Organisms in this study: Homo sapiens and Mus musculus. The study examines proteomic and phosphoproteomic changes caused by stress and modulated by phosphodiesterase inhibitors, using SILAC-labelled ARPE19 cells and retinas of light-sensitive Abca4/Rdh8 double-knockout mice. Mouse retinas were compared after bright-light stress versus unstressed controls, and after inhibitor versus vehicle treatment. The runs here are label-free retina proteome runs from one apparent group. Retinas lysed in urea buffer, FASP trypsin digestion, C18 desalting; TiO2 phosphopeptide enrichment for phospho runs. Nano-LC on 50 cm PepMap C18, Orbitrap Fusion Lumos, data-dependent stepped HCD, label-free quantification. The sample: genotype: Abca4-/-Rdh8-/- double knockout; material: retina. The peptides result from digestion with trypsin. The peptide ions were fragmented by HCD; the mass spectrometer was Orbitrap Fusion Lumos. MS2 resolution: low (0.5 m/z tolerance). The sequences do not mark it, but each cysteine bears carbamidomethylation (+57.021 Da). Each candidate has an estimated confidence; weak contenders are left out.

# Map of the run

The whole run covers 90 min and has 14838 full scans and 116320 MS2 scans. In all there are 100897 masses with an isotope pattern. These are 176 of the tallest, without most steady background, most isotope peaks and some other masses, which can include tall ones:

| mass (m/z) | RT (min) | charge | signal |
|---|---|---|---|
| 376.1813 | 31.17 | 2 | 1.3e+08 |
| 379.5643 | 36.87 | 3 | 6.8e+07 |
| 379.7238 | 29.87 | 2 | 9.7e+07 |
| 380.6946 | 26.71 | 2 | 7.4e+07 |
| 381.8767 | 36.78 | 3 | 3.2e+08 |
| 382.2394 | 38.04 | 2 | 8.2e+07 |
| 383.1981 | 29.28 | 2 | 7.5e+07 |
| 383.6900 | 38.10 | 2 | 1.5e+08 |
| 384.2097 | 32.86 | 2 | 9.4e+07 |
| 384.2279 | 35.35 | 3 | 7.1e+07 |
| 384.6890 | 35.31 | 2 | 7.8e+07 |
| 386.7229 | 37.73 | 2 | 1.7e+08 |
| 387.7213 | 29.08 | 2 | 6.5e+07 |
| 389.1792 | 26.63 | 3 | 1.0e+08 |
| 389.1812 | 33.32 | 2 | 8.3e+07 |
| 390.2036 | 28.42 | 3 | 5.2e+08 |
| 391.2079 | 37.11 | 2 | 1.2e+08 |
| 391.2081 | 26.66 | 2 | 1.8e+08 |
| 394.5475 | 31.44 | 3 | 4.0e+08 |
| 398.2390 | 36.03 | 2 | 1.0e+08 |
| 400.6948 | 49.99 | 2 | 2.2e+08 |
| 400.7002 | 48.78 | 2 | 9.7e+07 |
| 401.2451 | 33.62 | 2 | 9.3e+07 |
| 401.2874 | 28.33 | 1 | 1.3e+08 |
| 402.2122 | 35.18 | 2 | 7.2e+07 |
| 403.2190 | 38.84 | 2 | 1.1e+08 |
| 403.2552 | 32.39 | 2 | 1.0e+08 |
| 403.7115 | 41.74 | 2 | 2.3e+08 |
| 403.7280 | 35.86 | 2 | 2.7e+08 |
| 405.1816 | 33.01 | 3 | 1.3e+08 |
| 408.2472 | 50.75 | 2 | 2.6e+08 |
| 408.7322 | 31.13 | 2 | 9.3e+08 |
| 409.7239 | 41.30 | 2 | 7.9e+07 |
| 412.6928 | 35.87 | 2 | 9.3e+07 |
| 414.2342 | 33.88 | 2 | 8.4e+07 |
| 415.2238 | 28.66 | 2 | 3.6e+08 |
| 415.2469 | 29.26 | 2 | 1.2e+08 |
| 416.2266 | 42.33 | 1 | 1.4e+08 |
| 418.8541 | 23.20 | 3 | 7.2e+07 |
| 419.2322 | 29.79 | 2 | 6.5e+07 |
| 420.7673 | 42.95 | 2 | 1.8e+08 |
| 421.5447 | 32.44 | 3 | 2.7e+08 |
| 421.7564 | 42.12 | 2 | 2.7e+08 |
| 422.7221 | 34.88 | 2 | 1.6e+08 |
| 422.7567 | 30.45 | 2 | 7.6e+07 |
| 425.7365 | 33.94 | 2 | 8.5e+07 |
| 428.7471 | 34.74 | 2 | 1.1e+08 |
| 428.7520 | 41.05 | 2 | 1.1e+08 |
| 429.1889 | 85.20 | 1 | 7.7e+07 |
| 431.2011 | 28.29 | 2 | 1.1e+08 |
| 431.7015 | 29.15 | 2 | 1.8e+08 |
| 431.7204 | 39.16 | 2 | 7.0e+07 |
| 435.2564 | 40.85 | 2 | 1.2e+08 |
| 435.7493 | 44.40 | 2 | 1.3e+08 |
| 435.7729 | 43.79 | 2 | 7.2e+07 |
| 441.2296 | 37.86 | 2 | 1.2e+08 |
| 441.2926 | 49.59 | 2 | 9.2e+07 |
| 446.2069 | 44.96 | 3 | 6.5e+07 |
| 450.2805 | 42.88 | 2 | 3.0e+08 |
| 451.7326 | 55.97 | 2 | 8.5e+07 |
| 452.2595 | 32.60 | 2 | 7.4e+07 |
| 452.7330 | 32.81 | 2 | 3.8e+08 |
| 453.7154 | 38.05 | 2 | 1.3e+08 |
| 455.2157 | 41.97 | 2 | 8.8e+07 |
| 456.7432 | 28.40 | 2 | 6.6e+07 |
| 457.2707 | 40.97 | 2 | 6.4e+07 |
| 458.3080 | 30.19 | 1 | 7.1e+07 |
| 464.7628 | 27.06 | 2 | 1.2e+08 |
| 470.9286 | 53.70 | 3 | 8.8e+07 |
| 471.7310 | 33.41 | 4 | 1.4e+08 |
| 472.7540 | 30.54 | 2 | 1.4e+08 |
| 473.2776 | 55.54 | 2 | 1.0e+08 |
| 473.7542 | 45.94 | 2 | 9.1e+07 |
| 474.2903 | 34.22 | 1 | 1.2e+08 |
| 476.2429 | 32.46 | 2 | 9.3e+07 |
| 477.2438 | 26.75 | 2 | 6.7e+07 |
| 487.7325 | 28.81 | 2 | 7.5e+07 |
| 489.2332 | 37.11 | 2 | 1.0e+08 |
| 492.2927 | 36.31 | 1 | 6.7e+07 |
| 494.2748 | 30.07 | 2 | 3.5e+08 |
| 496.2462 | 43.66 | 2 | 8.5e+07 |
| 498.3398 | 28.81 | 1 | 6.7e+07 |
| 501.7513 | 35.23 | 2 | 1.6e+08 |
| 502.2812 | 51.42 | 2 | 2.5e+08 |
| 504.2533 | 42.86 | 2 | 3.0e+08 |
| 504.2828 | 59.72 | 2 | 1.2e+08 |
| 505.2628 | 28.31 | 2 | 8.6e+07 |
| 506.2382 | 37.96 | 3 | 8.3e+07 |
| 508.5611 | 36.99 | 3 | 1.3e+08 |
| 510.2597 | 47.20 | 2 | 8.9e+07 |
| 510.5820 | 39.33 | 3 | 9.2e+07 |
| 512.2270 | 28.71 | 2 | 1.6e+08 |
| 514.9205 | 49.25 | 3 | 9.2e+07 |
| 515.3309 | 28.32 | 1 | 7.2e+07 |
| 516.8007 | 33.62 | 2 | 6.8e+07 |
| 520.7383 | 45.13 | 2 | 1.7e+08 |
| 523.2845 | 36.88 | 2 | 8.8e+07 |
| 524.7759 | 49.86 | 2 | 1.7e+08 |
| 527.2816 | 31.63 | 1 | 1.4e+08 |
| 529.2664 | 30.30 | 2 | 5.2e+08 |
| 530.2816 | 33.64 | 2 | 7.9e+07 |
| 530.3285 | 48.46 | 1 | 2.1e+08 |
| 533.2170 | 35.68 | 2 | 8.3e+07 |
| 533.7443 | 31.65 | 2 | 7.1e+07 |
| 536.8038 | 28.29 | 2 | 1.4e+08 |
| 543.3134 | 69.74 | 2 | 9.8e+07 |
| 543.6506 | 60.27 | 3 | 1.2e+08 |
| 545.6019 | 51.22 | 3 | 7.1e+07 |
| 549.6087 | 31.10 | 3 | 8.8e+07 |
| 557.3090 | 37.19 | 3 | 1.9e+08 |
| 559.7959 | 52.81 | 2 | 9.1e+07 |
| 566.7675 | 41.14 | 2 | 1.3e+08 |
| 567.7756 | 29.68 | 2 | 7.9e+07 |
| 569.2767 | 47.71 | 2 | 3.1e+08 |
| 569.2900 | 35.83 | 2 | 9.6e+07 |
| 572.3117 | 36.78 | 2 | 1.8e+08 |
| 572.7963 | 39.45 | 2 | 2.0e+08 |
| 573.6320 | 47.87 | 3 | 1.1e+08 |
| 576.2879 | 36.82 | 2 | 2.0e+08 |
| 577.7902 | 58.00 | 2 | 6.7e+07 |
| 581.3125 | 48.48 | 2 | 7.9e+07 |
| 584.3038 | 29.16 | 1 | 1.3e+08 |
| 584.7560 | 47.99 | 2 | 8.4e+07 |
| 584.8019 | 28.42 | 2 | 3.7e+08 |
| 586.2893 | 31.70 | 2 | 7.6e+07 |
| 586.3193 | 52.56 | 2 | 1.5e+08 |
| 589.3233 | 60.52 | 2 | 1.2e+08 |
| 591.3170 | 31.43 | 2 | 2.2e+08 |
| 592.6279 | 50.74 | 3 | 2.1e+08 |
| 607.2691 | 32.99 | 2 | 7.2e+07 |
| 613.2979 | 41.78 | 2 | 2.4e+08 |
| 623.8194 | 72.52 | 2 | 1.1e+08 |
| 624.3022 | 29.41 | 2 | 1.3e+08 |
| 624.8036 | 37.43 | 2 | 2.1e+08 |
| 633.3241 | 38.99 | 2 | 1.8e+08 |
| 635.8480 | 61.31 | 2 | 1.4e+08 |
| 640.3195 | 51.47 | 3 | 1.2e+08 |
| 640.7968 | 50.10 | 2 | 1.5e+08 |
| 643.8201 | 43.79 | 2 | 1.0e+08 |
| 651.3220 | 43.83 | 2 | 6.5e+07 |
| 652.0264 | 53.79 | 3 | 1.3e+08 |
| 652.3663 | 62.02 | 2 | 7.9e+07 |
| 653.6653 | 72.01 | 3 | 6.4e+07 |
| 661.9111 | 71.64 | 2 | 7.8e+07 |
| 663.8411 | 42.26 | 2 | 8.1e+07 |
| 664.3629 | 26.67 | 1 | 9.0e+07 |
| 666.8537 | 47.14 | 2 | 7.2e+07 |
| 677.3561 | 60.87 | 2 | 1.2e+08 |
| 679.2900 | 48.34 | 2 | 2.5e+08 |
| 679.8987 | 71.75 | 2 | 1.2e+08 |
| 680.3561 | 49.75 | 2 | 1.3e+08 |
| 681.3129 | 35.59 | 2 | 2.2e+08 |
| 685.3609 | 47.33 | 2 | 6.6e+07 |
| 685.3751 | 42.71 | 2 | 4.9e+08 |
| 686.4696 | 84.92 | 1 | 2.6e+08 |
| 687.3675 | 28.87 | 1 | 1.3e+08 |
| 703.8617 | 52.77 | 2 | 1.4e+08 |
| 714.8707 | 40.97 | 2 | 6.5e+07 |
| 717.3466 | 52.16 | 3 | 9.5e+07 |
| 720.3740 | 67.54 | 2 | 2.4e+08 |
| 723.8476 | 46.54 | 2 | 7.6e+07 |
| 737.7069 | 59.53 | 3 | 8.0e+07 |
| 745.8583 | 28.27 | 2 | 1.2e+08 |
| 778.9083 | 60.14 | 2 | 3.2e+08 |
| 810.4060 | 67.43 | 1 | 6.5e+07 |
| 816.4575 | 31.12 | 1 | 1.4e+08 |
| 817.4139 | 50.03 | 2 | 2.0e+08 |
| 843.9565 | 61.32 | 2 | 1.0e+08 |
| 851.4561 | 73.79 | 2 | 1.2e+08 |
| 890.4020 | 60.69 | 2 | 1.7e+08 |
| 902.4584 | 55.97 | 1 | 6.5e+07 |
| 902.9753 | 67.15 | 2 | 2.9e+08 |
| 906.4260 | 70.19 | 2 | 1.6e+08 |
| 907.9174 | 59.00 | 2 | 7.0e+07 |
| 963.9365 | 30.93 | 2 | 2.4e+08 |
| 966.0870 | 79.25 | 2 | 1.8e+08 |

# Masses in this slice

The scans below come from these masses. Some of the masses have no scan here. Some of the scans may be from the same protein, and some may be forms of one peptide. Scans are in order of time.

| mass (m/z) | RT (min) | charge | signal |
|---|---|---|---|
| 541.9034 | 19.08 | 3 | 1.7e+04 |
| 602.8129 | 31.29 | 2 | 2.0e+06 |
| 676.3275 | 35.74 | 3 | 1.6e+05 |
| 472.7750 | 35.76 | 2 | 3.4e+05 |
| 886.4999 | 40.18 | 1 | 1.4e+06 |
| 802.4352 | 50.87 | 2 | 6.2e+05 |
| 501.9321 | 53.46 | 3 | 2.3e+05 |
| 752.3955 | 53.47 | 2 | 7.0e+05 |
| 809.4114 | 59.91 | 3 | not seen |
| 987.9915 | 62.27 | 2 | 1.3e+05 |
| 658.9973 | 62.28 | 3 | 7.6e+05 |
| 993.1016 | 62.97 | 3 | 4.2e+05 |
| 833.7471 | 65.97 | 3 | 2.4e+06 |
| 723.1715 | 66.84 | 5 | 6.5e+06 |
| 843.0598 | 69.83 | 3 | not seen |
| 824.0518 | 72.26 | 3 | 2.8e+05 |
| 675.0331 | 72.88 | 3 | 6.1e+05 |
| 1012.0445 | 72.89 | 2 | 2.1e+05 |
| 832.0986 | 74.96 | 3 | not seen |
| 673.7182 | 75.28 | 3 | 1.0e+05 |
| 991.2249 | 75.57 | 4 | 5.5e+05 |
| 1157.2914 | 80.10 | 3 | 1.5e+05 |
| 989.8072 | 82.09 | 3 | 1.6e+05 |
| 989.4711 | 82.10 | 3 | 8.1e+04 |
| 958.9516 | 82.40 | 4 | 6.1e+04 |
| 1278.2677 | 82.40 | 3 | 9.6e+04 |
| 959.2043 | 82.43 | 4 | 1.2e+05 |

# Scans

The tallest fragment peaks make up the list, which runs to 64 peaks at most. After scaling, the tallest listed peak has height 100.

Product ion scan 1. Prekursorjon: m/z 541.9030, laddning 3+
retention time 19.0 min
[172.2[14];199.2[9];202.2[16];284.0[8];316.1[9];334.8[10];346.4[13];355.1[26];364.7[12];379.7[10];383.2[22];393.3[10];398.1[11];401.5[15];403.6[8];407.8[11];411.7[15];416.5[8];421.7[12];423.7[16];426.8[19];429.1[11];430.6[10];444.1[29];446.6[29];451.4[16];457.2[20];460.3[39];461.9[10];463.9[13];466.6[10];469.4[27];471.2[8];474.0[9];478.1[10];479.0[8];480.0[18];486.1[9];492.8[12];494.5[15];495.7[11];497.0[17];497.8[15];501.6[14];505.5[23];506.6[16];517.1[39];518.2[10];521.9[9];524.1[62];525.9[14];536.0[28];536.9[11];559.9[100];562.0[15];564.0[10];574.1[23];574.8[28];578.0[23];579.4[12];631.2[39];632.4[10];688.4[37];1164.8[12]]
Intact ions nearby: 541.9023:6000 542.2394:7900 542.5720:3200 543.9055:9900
First choice: PTHSGGGGGGGGGGGGGGGGGGR, very likely, 90%
Fragment ions:
- 202.2: y5^2
- 316.1: y9^2
- 383.2: b10^2
- 401.5: y12^2
- 411.7: b11^2
- 460.3: y6
- 480.0: b5
- 497.0: b14^2
- 517.1: y7
- 518.2: y7 iso1
- 525.9: b15^2
- 574.1: y8
- 631.2: y9
- 688.4: y10

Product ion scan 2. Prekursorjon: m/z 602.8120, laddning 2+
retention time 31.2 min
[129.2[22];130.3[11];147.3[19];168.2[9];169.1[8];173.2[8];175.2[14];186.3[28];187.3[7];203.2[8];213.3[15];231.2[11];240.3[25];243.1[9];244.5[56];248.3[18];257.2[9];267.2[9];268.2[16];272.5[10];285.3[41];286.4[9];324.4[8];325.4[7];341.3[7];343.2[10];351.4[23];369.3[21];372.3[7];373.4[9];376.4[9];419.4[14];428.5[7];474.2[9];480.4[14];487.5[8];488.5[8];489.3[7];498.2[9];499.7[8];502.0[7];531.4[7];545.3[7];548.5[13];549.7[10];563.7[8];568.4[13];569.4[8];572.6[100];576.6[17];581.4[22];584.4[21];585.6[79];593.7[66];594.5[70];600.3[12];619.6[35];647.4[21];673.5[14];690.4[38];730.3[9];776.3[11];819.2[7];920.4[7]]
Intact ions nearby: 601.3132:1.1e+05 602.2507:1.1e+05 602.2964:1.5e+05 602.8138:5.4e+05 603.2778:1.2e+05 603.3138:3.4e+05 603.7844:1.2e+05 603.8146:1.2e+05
First choice: QGVTEAAEK[Carbamyl]TK, very likely, 90%
Source protein: Beta-synuclein (Sncb, Q91ZZ3) (or a close relative)
Fragment ions:
- 129.2: y1-H2O
- 147.3: y1
- 168.2: b2-H2O
- 186.3: b2
- 248.3: y2
- 257.2: a3
- 267.2: b3-H2O
- 268.2: b3-NH3
- 285.3: b3
- 369.3: b4-NH3
- 419.4: y3
- 531.4: y4-NH3
- 548.5: y4
- 568.4: b6-H2O
- 593.7: parent-H2O^2
- 619.6: y5
- 690.4: y6

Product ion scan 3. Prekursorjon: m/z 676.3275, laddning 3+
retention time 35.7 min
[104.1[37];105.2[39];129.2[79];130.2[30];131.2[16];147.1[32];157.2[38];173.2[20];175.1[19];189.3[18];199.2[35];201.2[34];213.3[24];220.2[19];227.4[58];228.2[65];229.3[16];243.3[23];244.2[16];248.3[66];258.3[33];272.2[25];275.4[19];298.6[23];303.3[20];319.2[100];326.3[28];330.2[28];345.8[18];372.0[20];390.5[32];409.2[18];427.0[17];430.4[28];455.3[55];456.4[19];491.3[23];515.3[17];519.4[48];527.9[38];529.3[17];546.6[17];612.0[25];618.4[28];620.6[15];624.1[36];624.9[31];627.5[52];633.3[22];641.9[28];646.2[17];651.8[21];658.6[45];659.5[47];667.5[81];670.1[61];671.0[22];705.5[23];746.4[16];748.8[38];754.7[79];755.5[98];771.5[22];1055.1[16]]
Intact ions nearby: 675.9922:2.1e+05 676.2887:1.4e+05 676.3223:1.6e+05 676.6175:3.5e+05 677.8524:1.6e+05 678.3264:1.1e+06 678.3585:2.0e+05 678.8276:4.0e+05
First choice: GVMGGQSAGPQHTEAETIQK via the M+1 peak, likely, 70%
Source protein: General vesicular transport factor p115 (Uso1, Q9Z1Z0), if the peptide is right
Fragment ions:
- 104.1: Imm-M
- 129.2: a2 or y1-H2O
- 147.1: y1
- 157.2: b2
- 275.4: y2
- 618.4: y5
- 624.1: y18^3
- 705.5: y13^2
- 748.8: y14^2

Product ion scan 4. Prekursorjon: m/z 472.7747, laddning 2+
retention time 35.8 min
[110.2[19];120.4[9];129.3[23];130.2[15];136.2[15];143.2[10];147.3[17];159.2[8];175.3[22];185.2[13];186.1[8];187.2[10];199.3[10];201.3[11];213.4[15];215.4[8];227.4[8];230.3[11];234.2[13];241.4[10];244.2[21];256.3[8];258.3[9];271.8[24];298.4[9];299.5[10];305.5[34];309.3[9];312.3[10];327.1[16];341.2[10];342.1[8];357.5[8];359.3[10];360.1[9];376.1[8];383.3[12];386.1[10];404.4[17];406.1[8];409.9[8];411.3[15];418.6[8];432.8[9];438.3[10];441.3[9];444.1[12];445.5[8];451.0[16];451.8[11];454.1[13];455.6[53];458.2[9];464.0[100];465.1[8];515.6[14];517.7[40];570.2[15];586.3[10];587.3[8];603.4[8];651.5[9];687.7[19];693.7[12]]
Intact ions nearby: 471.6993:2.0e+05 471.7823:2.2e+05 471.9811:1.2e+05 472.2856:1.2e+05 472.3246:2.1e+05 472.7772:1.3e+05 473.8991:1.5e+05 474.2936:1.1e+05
First choice: QEAVLVASK, very likely, 90%
Source protein: Isoform 3 of Ceramide synthase (Tlcd3b, Q7TNV1-3)
Fragment ions:
- 129.3: y1-H2O
- 147.3: y1
- 230.3: a2
- 234.2: y2
- 241.4: b2-NH3
- 258.3: b2
- 305.5: y3
- 312.3: b3-NH3
- 404.4: y4
- 464.0: parent-H2O^2
- 517.7: y5
- 687.7: y7
- 693.7: b7-H2O

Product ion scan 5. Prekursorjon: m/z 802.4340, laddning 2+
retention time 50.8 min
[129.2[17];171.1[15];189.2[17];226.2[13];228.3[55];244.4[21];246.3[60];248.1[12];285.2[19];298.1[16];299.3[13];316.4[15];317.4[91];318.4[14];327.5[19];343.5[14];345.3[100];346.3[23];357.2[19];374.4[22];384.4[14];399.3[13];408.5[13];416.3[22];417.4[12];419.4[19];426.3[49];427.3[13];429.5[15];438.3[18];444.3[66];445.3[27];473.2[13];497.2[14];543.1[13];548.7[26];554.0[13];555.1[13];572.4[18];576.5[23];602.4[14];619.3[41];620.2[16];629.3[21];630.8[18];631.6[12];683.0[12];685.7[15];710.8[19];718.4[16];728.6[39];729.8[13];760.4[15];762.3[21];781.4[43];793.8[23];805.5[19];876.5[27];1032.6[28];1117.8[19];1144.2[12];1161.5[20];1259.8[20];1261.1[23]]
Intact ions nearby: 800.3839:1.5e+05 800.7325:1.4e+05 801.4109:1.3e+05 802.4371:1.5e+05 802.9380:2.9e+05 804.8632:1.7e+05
First choice: TSGVVQGVASVAEK[Carbamyl]TK, very likely, 90%
Source protein: Beta-synuclein (Sncb, Q91ZZ3)
Fragment ions:
- 129.2: y1-H2O
- 171.1: b2-H2O
- 189.2: b2
- 228.3: b3-H2O
- 246.3: b3
- 248.1: y2
- 317.4: a4
- 345.3: b4
- 416.3: a5
- 419.4: y3
- 426.3: b5-H2O
- 427.3: b5-H2O iso1
- 444.3: b5
- 445.3: b5 iso1
- 572.4: b6
- 602.4: y5-NH3
- 619.3: y5
- 620.2: y5 iso1
- 629.3: b7
- 718.4: y6
- 728.6: b8
- 729.8: b8 iso1
- 781.4: b9-H2O
- 793.8: parent-H2O^2
- 805.5: y7
- 876.5: y8
- 1032.6: y10
- 1259.8: y12

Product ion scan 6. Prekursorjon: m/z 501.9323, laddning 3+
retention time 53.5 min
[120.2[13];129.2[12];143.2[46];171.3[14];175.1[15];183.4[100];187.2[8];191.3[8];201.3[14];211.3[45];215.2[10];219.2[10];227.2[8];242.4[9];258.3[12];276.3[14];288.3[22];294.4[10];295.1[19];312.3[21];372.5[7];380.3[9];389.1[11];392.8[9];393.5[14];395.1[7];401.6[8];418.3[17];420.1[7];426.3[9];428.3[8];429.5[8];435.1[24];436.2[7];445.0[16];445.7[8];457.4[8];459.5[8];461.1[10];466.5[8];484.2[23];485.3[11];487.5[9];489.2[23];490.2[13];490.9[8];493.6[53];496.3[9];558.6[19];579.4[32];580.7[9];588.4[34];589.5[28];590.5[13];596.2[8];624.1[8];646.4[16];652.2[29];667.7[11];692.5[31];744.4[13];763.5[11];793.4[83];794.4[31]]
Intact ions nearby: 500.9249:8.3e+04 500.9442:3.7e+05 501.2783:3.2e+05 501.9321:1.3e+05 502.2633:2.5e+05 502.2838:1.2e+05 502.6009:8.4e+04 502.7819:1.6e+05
First choice: GLSMAK[Carbamyl]EGVVAAAEK, very likely, 85%
Source protein: Beta-synuclein (Sncb, Q91ZZ3)
Fragment ions:
- 143.2: a2
- 171.3: b2
- 258.3: b3
- 276.3: y2
- 418.3: y4
- 489.2: y5
- 496.3: parent-H2O^3
- 558.6: y11^2
- 579.4: b12^2
- 588.4: y6
- 624.1: y12^2
- 667.7: y13^2
- 744.4: y8

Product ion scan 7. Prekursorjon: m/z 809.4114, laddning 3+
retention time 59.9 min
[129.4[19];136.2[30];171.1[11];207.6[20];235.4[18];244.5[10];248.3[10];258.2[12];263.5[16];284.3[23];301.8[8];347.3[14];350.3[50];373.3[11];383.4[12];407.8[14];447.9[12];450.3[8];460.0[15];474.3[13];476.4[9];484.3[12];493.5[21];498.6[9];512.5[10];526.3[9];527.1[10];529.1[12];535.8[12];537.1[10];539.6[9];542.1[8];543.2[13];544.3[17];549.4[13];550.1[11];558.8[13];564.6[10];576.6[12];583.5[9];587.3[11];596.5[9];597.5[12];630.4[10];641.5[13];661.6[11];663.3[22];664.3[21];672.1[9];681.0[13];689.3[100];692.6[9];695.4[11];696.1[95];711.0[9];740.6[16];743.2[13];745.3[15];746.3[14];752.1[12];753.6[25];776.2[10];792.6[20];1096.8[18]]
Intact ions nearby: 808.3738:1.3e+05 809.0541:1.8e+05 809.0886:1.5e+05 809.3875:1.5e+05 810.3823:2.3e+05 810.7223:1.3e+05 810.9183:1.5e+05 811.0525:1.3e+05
First choice: KNQMQIASTLLN[Deamidated]YGAETNTVTK, toss-up, 40%
Source protein: Ankyrin-2 (Ank2, Q8C8R3), if the peptide is right
Fragment ions:
- 136.2: Imm-Y
- 248.3: y2
- 347.3: y3
- 407.8: b7^2
- 484.3: b4-H2O
- 544.3: y5-H2O
- 630.4: b5
- 663.3: y6
- 792.6: y7

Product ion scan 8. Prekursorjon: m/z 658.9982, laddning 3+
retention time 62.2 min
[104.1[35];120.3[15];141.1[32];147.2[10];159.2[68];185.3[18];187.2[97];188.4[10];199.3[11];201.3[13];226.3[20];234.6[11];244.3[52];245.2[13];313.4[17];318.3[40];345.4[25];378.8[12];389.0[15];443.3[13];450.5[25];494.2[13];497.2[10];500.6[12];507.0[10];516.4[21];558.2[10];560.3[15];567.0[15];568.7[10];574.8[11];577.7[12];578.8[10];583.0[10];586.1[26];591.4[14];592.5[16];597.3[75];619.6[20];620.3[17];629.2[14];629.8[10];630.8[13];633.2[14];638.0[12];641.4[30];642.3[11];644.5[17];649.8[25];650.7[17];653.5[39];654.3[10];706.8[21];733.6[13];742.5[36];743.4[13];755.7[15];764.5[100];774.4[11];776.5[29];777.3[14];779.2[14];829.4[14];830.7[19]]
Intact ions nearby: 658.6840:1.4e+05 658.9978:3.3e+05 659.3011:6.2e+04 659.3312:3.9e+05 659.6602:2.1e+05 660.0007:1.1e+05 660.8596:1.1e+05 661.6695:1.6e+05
First choice: GEMMDLQHGSLFLK[Carbamyl]TPK, very likely, 90%
Source protein: L-lactate dehydrogenase A chain (Ldha, P06151)
Fragment ions:
- 104.1: Imm-M
- 120.3: Imm-F
- 147.2: y1
- 159.2: a2
- 187.2: b2
- 244.3: y2
- 318.3: b3
- 345.4: y3
- 389.0: y6^2
- 500.6: b9^2
- 516.4: y4
- 586.1: y10^2
- 597.3: y15^3
- 653.5: parent-H2O^3
- 706.8: y12^2
- 776.5: y6
- 777.3: y6 iso1

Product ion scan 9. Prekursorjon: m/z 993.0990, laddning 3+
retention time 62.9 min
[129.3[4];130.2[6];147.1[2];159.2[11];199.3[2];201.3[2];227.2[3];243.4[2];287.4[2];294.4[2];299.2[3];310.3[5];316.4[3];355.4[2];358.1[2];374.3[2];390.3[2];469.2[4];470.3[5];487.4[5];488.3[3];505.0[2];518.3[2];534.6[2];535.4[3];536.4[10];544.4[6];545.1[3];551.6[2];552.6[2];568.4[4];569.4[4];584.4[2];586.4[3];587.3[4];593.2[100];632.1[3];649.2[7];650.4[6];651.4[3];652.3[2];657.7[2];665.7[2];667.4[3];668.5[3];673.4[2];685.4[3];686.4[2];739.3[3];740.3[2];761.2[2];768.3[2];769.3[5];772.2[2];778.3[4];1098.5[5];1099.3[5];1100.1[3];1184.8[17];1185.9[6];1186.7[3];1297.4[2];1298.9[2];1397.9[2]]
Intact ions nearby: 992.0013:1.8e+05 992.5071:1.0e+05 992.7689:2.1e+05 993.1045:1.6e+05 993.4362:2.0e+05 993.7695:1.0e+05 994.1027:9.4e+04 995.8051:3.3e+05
First choice: KPEDWDEEM[Oxidation]DGEWEPPVIQNPEYK via the M+1 peak, very likely, 85%
Source protein: Calreticulin (Calr, P14211)
Fragment ions:
- 129.3: y1-H2O
- 130.2: y1-NH3
- 147.1: y1
- 159.2: Imm-W
- 310.3: y2
- 355.4: b3
- 470.3: b4
- 518.3: y4-H2O
- 536.4: y4
- 544.4: y9^2
- 593.2: y10^2
- 739.3: b12^2
- 1184.8: y10
- 1185.9: y10 iso1

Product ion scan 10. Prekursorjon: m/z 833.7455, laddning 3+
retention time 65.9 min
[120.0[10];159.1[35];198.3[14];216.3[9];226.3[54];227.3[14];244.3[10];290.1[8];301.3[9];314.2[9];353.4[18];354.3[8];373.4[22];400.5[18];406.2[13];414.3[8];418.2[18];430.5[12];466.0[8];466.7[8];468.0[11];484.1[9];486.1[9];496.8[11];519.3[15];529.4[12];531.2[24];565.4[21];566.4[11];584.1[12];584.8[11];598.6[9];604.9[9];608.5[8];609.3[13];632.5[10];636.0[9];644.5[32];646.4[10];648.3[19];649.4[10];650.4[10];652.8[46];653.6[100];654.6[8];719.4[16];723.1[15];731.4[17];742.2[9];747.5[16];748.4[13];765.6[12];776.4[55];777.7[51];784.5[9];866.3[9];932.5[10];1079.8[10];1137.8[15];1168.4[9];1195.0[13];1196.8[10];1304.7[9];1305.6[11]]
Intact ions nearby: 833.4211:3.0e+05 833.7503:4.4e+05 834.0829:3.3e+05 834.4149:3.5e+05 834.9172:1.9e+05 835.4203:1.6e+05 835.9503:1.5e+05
First choice: TNHLVTVEGGWPQFGVGAEICAR via the M+1 peak, very likely, 85%; alternatively TNHLVTVEGGWPQ[Deamidated]FGVGAEICAR, long shot, 5%
Source protein: Pyruvate dehydrogenase E1 component subunit beta, mitochondrial (Pdhb, Q9D051)
Fragment ions, taking the likeliest candidate:
- 120.0: Imm-F
- 159.1: Imm-W
- 216.3: b2
- 406.2: y3
- 519.3: y4
- 565.4: b5
- 646.4: b12^2
- 648.3: y5
- 652.8: y12^2
- 719.4: y6
- 747.5: b7-H2O
- 765.6: b7 or y14-H2O^2
- 776.4: y7
- 932.5: y9
- 1304.7: y12

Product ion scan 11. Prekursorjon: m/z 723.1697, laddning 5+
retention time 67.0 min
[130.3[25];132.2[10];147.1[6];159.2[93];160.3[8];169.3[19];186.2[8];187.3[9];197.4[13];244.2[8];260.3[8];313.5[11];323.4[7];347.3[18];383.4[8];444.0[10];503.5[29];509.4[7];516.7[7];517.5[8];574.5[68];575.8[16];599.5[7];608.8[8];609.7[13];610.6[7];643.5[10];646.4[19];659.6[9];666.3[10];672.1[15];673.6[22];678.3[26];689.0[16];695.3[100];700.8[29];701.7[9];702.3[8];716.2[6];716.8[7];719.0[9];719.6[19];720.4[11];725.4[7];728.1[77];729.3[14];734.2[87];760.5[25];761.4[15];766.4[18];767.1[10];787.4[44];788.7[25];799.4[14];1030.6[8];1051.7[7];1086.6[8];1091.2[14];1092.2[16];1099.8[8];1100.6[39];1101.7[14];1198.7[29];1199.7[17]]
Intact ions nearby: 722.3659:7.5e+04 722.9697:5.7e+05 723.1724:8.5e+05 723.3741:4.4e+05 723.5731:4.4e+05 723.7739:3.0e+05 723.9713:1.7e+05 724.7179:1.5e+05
First choice: LGVHALSCHGWVLGEHGDSSVPVWSGVNVAGVSLK via the M+1 peak, likely, 70%
Source protein: L-lactate dehydrogenase A chain (Ldha, P06151), if the peptide is right
Fragment ions:
- 130.3: y1-NH3
- 147.1: y1
- 159.2: Imm-W
- 260.3: y2
- 347.3: y3
- 444.0: y9^2
- 503.5: y5
- 574.5: y6
- 659.6: b12^2
- 672.1: b19^3
- 673.6: y7
- 678.3: b7
- 700.8: b20^3
- 716.2: b13^2
- 719.6: parent-H2O^5
- 728.1: y22^3
- 734.2: b21^3
- 766.4: b22^3
- 787.4: y8
- 799.4: b23^3
- 1030.6: y11
- 1091.2: y22^2 or b21-H2O^2

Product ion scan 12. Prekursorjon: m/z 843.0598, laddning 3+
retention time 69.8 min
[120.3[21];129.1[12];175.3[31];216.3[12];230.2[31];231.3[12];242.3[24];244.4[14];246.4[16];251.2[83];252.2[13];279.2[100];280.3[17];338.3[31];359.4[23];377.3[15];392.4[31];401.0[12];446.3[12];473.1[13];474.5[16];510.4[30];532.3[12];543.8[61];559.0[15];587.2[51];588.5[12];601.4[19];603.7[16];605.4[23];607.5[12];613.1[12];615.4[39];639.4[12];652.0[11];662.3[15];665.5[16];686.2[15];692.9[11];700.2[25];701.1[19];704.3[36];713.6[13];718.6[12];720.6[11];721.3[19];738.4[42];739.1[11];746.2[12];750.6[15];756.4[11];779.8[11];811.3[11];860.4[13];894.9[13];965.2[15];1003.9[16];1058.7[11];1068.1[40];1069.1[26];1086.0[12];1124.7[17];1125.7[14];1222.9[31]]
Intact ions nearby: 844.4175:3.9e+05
First choice: DYIQSTMETEKDPQCLLDLAR via the M+1 peak, likely, 70%; alternatively DYIQSTMETEKDPQ[Deamidated]CLLDLAR, long shot, 10%; alternatively DYIQ[Deamidated]STMETEKDPQCLLDLAR, long shot, 10%
Source protein: EKC/KEOPS complex subunit Tp53rkb (Tp53rkb, Q99PW4)
Fragment ions, taking the likeliest candidate:
- 175.3: y1
- 246.4: y2
- 251.2: a2
- 279.2: b2
- 359.4: y3
- 392.4: b3
- 474.5: y4
- 543.8: y9^2
- 587.2: y5
- 721.3: b12^2
- 860.4: y7
- 1068.1: y18^2
- 1124.7: y19^2

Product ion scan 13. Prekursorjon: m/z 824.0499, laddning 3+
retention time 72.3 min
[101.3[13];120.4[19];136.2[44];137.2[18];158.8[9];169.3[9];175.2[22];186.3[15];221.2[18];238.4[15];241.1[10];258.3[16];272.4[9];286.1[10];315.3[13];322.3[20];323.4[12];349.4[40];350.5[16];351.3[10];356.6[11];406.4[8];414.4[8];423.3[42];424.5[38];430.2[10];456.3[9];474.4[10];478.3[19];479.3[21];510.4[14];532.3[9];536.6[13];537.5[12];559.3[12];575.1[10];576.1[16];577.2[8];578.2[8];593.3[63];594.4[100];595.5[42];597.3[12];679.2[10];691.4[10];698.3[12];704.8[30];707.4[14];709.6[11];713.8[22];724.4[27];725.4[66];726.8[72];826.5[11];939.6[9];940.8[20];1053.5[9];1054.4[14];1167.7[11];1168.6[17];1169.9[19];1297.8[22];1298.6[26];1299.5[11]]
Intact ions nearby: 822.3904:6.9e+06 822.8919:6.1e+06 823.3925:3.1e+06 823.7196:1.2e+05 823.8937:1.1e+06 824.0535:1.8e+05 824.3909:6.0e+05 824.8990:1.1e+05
First choice: DSTGLVNYLTDDLN[Deamidated]SYTSPHEK, long shot, 25%; alternatively DSTGLVNYLTDDLNSYTSPHEK via the M+1 peak, long shot, 15%; alternatively DSTGLVN[Deamidated]YLTDDLNSYTSPHEK, long shot, 10%
Source protein: Ankyrin-2 (Ank2, Q8C8R3), if the peptide is right
Fragment ions, taking the likeliest candidate:
- 136.2: Imm-Y
- 175.2: a2
- 286.1: b3-H2O
- 456.3: b5-H2O
- 474.4: b5
- 510.4: y4
- 532.3: y9^2
- 597.3: y5
- 698.3: y6

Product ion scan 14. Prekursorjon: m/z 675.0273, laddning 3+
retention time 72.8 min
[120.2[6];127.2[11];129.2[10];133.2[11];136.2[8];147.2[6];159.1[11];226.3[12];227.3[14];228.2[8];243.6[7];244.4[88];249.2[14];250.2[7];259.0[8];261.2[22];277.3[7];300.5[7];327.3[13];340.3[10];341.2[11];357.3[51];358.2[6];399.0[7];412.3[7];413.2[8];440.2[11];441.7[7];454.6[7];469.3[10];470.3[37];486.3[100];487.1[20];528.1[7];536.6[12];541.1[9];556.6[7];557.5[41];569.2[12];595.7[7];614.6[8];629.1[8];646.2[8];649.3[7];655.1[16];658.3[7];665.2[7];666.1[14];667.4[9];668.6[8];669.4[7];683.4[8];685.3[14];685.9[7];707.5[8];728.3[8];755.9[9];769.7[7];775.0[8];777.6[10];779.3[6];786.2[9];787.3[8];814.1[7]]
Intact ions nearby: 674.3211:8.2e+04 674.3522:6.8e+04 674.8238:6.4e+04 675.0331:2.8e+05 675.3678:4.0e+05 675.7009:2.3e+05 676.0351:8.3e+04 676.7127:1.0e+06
First choice: DQLIVNLLK[Carbamyl]EEQAPQNK, very likely, 85%
Source protein: L-lactate dehydrogenase A chain (Ldha, P06151)
Fragment ions:
- 129.2: y1-H2O
- 147.2: y1
- 261.2: y2
- 357.3: b3
- 358.2: b3 iso1
- 469.3: y4-NH3
- 470.3: b4
- 486.3: y4
- 487.1: y4 iso1
- 541.1: b9^2
- 557.5: y5
- 569.2: b5
- 614.6: y10^2
- 667.4: y6-H2O
- 683.4: b6
- 685.3: y6
- 769.7: b13^2
- 777.6: y13^2

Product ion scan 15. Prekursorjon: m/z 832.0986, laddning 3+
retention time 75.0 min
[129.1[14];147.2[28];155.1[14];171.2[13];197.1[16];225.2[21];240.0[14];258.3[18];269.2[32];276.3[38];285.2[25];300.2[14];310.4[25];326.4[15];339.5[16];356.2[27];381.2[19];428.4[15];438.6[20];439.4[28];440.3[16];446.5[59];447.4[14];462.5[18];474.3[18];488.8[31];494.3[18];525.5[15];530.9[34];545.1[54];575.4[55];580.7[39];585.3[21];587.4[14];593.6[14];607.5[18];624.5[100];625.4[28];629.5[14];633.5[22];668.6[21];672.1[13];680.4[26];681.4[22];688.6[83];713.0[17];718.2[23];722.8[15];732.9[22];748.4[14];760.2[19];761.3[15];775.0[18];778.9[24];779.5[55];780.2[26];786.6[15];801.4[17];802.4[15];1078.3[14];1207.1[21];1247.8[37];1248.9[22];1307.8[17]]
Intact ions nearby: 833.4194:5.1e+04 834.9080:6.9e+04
First choice: SHLVNEVPVLASPDLLSEVSEMK via the M+1 peak, long shot, 25%; alternatively SHLVN[Deamidated]EVPVLASPDLLSEVSEMK, long shot, 25%
Source protein: Ankyrin-2 (Ank2, Q8C8R3), if the peptide is right
Fragment ions, taking the likeliest candidate:
- 129.1: y1-H2O
- 147.2: y1
- 197.1: a2
- 225.2: b2
- 276.3: b5^2
- 310.4: a3
- 494.3: y4
- 545.1: b10^2
- 580.7: b11^2
- 593.6: y5
- 680.4: b6
- 760.2: y14^2
- 779.5: b7
- 786.6: b15^2
- 1247.8: y11
- 1248.9: y11 iso1

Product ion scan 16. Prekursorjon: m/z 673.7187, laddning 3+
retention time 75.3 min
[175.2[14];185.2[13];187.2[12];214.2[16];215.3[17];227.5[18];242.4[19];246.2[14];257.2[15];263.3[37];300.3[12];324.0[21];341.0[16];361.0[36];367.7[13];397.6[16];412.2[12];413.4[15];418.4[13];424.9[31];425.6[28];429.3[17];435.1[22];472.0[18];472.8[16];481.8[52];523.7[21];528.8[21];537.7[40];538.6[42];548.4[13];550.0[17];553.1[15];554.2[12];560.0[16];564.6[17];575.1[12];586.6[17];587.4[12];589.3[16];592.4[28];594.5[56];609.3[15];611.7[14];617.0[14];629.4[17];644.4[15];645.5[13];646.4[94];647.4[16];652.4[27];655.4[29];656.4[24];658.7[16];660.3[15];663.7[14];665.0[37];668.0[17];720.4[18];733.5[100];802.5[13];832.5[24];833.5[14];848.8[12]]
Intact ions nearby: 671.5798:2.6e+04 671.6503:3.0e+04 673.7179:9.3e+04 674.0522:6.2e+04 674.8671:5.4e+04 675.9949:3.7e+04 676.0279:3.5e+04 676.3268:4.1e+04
First choice: QLGPPVQQIILVSPMGVSR, near certain, 99%
Source protein: General vesicular transport factor p115 (Uso1, Q9Z1Z0)
Fragment ions:
- 175.2: y1
- 214.2: a2
- 361.0: b7^2
- 418.4: y4
- 424.9: b8^2
- 537.7: b10^2
- 586.6: y11^2
- 592.4: b6
- 594.5: b11^2
- 646.4: y6
- 647.4: y6 iso1
- 668.0: parent-H2O^3
- 720.4: b7
- 733.5: y7
- 832.5: y8
- 833.5: y8 iso1

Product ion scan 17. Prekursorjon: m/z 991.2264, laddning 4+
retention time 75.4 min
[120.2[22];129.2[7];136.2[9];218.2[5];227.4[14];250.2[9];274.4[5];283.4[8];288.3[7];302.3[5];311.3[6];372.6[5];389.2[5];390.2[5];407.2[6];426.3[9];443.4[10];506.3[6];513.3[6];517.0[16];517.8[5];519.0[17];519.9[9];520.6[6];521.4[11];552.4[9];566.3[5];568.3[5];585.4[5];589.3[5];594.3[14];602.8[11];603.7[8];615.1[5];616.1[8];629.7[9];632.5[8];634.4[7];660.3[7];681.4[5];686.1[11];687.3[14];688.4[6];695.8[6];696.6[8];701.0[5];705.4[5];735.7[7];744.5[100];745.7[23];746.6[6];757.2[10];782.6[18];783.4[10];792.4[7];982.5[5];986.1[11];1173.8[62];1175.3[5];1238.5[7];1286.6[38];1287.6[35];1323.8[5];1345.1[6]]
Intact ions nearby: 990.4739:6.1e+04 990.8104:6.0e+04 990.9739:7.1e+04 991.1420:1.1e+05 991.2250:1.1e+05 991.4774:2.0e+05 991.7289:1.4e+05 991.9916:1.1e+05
First choice: no reliable match

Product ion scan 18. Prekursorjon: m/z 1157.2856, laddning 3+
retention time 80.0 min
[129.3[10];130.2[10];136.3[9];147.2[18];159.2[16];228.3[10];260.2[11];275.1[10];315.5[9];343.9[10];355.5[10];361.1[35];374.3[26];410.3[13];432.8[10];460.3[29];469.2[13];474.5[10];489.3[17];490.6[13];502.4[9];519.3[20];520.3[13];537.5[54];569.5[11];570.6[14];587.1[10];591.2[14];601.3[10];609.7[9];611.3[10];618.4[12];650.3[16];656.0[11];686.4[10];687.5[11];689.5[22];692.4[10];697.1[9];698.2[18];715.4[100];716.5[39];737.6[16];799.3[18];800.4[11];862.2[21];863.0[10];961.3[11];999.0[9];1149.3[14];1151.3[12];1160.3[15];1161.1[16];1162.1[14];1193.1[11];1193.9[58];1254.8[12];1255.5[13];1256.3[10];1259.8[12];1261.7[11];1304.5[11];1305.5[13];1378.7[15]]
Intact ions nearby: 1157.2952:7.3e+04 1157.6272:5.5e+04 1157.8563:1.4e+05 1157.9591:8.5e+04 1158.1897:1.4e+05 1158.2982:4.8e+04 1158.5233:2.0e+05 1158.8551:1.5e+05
First choice: IKQDSN[Deamidated]LIGPEGGVLSSTVVSQVQAVFPEGALTK, toss-up, 40%; alternatively IKQ[Deamidated]DSNLIGPEGGVLSSTVVSQVQAVFPEGALTK, long shot, 20%; alternatively IKQDSNLIGPEGGVLSSTVVSQ[Deamidated]VQAVFPEGALTK, long shot, 10%; alternatively IKQDSNLIGPEGGVLSSTVVSQVQAVFPEGALTK via the M+1 peak, long shot, 5%
Source protein: Ankyrin-2 (Ank2, Q8C8R3), if the peptide is right
Fragment ions, taking the likeliest candidate:
- 147.2: y1
- 361.1: y3
- 489.3: y5
- 601.3: y6-NH3
- 618.4: y6
- 656.0: b13^2
- 687.5: b6
- 715.4: y7
- 716.5: y7 iso1
- 999.0: b20^2
- 1151.3: parent-H2O^3
- 1255.5: b25^2
- 1259.8: y12
- 1304.5: b26^2

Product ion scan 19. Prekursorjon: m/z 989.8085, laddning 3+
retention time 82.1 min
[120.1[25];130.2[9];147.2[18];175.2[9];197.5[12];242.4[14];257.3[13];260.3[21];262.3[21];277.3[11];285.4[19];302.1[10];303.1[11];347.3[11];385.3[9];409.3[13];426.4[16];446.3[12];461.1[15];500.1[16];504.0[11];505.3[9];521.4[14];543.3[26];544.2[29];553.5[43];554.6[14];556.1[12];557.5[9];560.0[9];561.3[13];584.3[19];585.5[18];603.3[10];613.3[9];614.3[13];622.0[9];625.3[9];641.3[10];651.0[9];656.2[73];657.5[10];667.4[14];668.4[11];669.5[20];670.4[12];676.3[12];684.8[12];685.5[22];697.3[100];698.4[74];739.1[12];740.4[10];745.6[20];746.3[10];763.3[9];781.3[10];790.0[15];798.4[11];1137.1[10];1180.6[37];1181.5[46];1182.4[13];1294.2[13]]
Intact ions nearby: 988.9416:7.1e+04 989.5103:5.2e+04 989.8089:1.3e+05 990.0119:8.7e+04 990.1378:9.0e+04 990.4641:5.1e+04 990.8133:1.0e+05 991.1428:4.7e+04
First choice: HFADLLPGFLQAVNDSCYQNDDSVLK via the M+1 peak, very likely, 85%
Source protein: Importin-5 (Ipo5, Q8BKC5)
Fragment ions:
- 120.1: Imm-F
- 147.2: y1
- 260.3: y2
- 426.4: b8^2
- 446.3: y4
- 500.1: b9^2
- 543.3: y5-H2O
- 561.3: y5
- 584.3: b5
- 656.2: b12^2
- 676.3: y6
- 697.3: b6
- 1137.1: b20-H2O^2

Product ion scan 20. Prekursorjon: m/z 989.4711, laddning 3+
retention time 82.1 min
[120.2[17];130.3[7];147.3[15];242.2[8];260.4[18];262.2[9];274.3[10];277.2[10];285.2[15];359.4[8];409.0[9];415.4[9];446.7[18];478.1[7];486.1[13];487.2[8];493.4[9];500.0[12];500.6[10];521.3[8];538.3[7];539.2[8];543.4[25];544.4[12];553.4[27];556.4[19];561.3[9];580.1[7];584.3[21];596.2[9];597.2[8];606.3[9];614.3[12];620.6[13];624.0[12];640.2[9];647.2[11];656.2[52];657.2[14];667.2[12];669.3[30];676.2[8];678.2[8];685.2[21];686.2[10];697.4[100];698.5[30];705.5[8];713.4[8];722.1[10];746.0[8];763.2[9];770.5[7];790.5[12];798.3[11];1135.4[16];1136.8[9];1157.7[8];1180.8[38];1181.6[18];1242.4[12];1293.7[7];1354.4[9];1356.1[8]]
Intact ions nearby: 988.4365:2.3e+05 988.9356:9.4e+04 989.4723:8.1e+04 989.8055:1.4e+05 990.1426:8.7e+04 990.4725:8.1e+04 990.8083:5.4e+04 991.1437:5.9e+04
First choice: HFADLLPGFLQAVNDSCYQNDDSVLK, near certain, 99%
Source protein: Importin-5 (Ipo5, Q8BKC5)
Fragment ions:
- 120.2: Imm-F
- 130.3: y1-NH3
- 147.3: y1
- 242.2: y2-H2O
- 260.4: y2
- 285.2: b2
- 359.4: y3
- 500.0: b9^2
- 543.4: y5-H2O
- 544.4: y5-H2O iso1
- 556.4: b10^2 or a5
- 561.3: y5
- 584.3: b5
- 620.6: b11^2
- 656.2: b12^2
- 676.2: y6
- 697.4: b6
- 698.5: b6 iso1
- 705.5: b13^2
- 770.5: y13-H2O^2
- 790.5: y7
- 1135.4: y20^2
- 1293.7: b12-NH3
- 1354.4: b24^2

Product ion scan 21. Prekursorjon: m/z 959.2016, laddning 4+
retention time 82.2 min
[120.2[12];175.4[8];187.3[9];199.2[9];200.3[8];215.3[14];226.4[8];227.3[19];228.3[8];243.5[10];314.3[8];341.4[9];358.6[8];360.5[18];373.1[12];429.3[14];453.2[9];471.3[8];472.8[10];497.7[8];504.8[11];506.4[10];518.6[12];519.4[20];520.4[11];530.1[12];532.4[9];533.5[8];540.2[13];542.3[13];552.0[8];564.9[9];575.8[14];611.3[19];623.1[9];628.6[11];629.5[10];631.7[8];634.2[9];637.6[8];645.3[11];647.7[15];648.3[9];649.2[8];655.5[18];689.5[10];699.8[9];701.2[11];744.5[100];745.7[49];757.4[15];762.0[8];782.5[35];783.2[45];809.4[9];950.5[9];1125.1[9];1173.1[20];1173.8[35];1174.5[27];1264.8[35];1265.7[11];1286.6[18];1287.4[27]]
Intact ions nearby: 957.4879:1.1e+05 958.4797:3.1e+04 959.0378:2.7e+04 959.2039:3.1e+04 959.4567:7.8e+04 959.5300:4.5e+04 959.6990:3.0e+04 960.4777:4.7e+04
First choice: EIEDAAQFATADPEPPLEELGYHIYSSDPPFEVR[Deamidated], long shot, 35%
Source protein: Pyruvate dehydrogenase E1 component subunit alpha, somatic form, mitochondrial (Pdha1, P35486), if the peptide is right
Fragment ions:
- 120.2: Imm-F
- 540.2: b5-H2O
- 611.3: b6-H2O
- 648.3: y5
- 757.4: b7
- 783.2: y20^3
- 1125.1: y19^2
- 1173.8: y20^2
- 1286.6: y22^2

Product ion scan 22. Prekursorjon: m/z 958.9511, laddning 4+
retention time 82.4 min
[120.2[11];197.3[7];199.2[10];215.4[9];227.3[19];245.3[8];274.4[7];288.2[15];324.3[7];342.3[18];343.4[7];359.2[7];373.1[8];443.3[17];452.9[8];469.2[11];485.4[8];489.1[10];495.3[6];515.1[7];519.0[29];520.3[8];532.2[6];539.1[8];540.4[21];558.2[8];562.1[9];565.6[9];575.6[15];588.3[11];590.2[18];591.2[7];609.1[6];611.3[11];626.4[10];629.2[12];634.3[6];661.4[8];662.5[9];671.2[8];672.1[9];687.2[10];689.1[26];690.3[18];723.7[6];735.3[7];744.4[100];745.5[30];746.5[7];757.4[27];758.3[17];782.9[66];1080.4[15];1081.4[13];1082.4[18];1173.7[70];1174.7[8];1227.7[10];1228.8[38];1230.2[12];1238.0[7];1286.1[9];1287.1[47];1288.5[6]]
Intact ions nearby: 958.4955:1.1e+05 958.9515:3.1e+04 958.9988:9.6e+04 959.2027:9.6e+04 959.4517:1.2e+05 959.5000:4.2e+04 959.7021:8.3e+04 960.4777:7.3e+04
First choice: EIEDAAQFATADPEPPLEELGYHIYSSDPPFEVR, very likely, 90%
Source protein: Pyruvate dehydrogenase E1 component subunit alpha, somatic form, mitochondrial (Pdha1, P35486)
Fragment ions:
- 120.2: Imm-F
- 274.4: y2
- 324.3: y5^2
- 452.9: b8^2
- 469.2: b4-H2O
- 532.2: y4-H2O
- 558.2: b5
- 611.3: b6-H2O
- 629.2: b6
- 744.4: y6
- 745.5: y6 iso1
- 757.4: b7
- 758.3: b7 iso1
- 782.9: y20^3
- 1228.8: y21-H2O^2
- 1238.0: y21^2
- 1286.1: y22^2

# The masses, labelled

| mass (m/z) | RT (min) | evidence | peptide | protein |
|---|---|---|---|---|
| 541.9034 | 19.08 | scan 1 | PTHSGGGGGGGGGGGGGGGGGGR | - |
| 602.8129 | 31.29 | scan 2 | QGVTEAAEK[Carbamyl]TK | Sncb (or a close relative) |
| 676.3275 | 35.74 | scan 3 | GVMGGQSAGPQHTEAETIQK via the M+1 peak (uncertain) | Uso1, if the peptide is right |
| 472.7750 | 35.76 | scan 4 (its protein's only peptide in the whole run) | QEAVLVASK | Tlcd3b (rests on one peptide) |
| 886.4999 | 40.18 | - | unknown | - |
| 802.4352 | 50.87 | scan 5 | TSGVVQGVASVAEK[Carbamyl]TK | Sncb |
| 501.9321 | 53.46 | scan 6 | GLSMAK[Carbamyl]EGVVAAAEK | Sncb |
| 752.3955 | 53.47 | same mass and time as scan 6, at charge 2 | GLSMAK[Carbamyl]EGVVAAAEK | Sncb |
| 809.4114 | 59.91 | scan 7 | KNQMQIASTLLN[Deamidated]YGAETNTVTK (only a guess) | Ank2, if the peptide is right |
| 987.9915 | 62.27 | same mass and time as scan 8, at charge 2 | GEMMDLQHGSLFLK[Carbamyl]TPK | Ldha |
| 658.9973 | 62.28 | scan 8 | GEMMDLQHGSLFLK[Carbamyl]TPK | Ldha |
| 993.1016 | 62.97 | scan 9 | KPEDWDEEM[Oxidation]DGEWEPPVIQNPEYK via the M+1 peak | Calr |
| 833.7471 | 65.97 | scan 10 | TNHLVTVEGGWPQFGVGAEICAR via the M+1 peak | Pdhb |
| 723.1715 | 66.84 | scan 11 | LGVHALSCHGWVLGEHGDSSVPVWSGVNVAGVSLK via the M+1 peak (uncertain) | Ldha, if the peptide is right |
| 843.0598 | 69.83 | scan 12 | DYIQSTMETEKDPQCLLDLAR via the M+1 peak (modification uncertain) | Tp53rkb |
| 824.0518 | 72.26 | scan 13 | DSTGLVNYLTDDLN[Deamidated]SYTSPHEK (only a guess) | Ank2, if the peptide is right |
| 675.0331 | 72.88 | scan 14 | DQLIVNLLK[Carbamyl]EEQAPQNK | Ldha |
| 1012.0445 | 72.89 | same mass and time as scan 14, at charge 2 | DQLIVNLLK[Carbamyl]EEQAPQNK | Ldha |
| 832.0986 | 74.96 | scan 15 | SHLVNEVPVLASPDLLSEVSEMK via the M+1 peak (only a guess) | Ank2, if the peptide is right |
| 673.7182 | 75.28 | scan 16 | QLGPPVQQIILVSPMGVSR | Uso1 |
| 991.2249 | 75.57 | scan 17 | unknown | - |
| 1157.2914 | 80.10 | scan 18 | IKQDSN[Deamidated]LIGPEGGVLSSTVVSQVQAVFPEGALTK (only a guess) | Ank2, if the peptide is right |
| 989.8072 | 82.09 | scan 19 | HFADLLPGFLQAVNDSCYQNDDSVLK via the M+1 peak | Ipo5 |
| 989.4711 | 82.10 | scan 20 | HFADLLPGFLQAVNDSCYQNDDSVLK | Ipo5 |
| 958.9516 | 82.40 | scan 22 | EIEDAAQFATADPEPPLEELGYHIYSSDPPFEVR | Pdha1 |
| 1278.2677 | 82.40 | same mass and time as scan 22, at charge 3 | EIEDAAQFATADPEPPLEELGYHIYSSDPPFEVR | Pdha1 |
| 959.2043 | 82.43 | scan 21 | EIEDAAQFATADPEPPLEELGYHIYSSDPPFEVR[Deamidated] (only a guess) | Pdha1, if the peptide is right |

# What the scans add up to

- Scans 2, 5 and 6: 3 peptides of Beta-synuclein (Sncb, Q91ZZ3). These scans cover residues 7-21, 24-34 and 44-59 of its 133 residues. 1 of the peptides could also come from a close relative.
- Scans 8 and 14: 2 peptides of L-lactate dehydrogenase A chain (Ldha, P06151). These scans cover residues 6-22 and 60-76 of its 332 residues. Scan 11 may belong here too.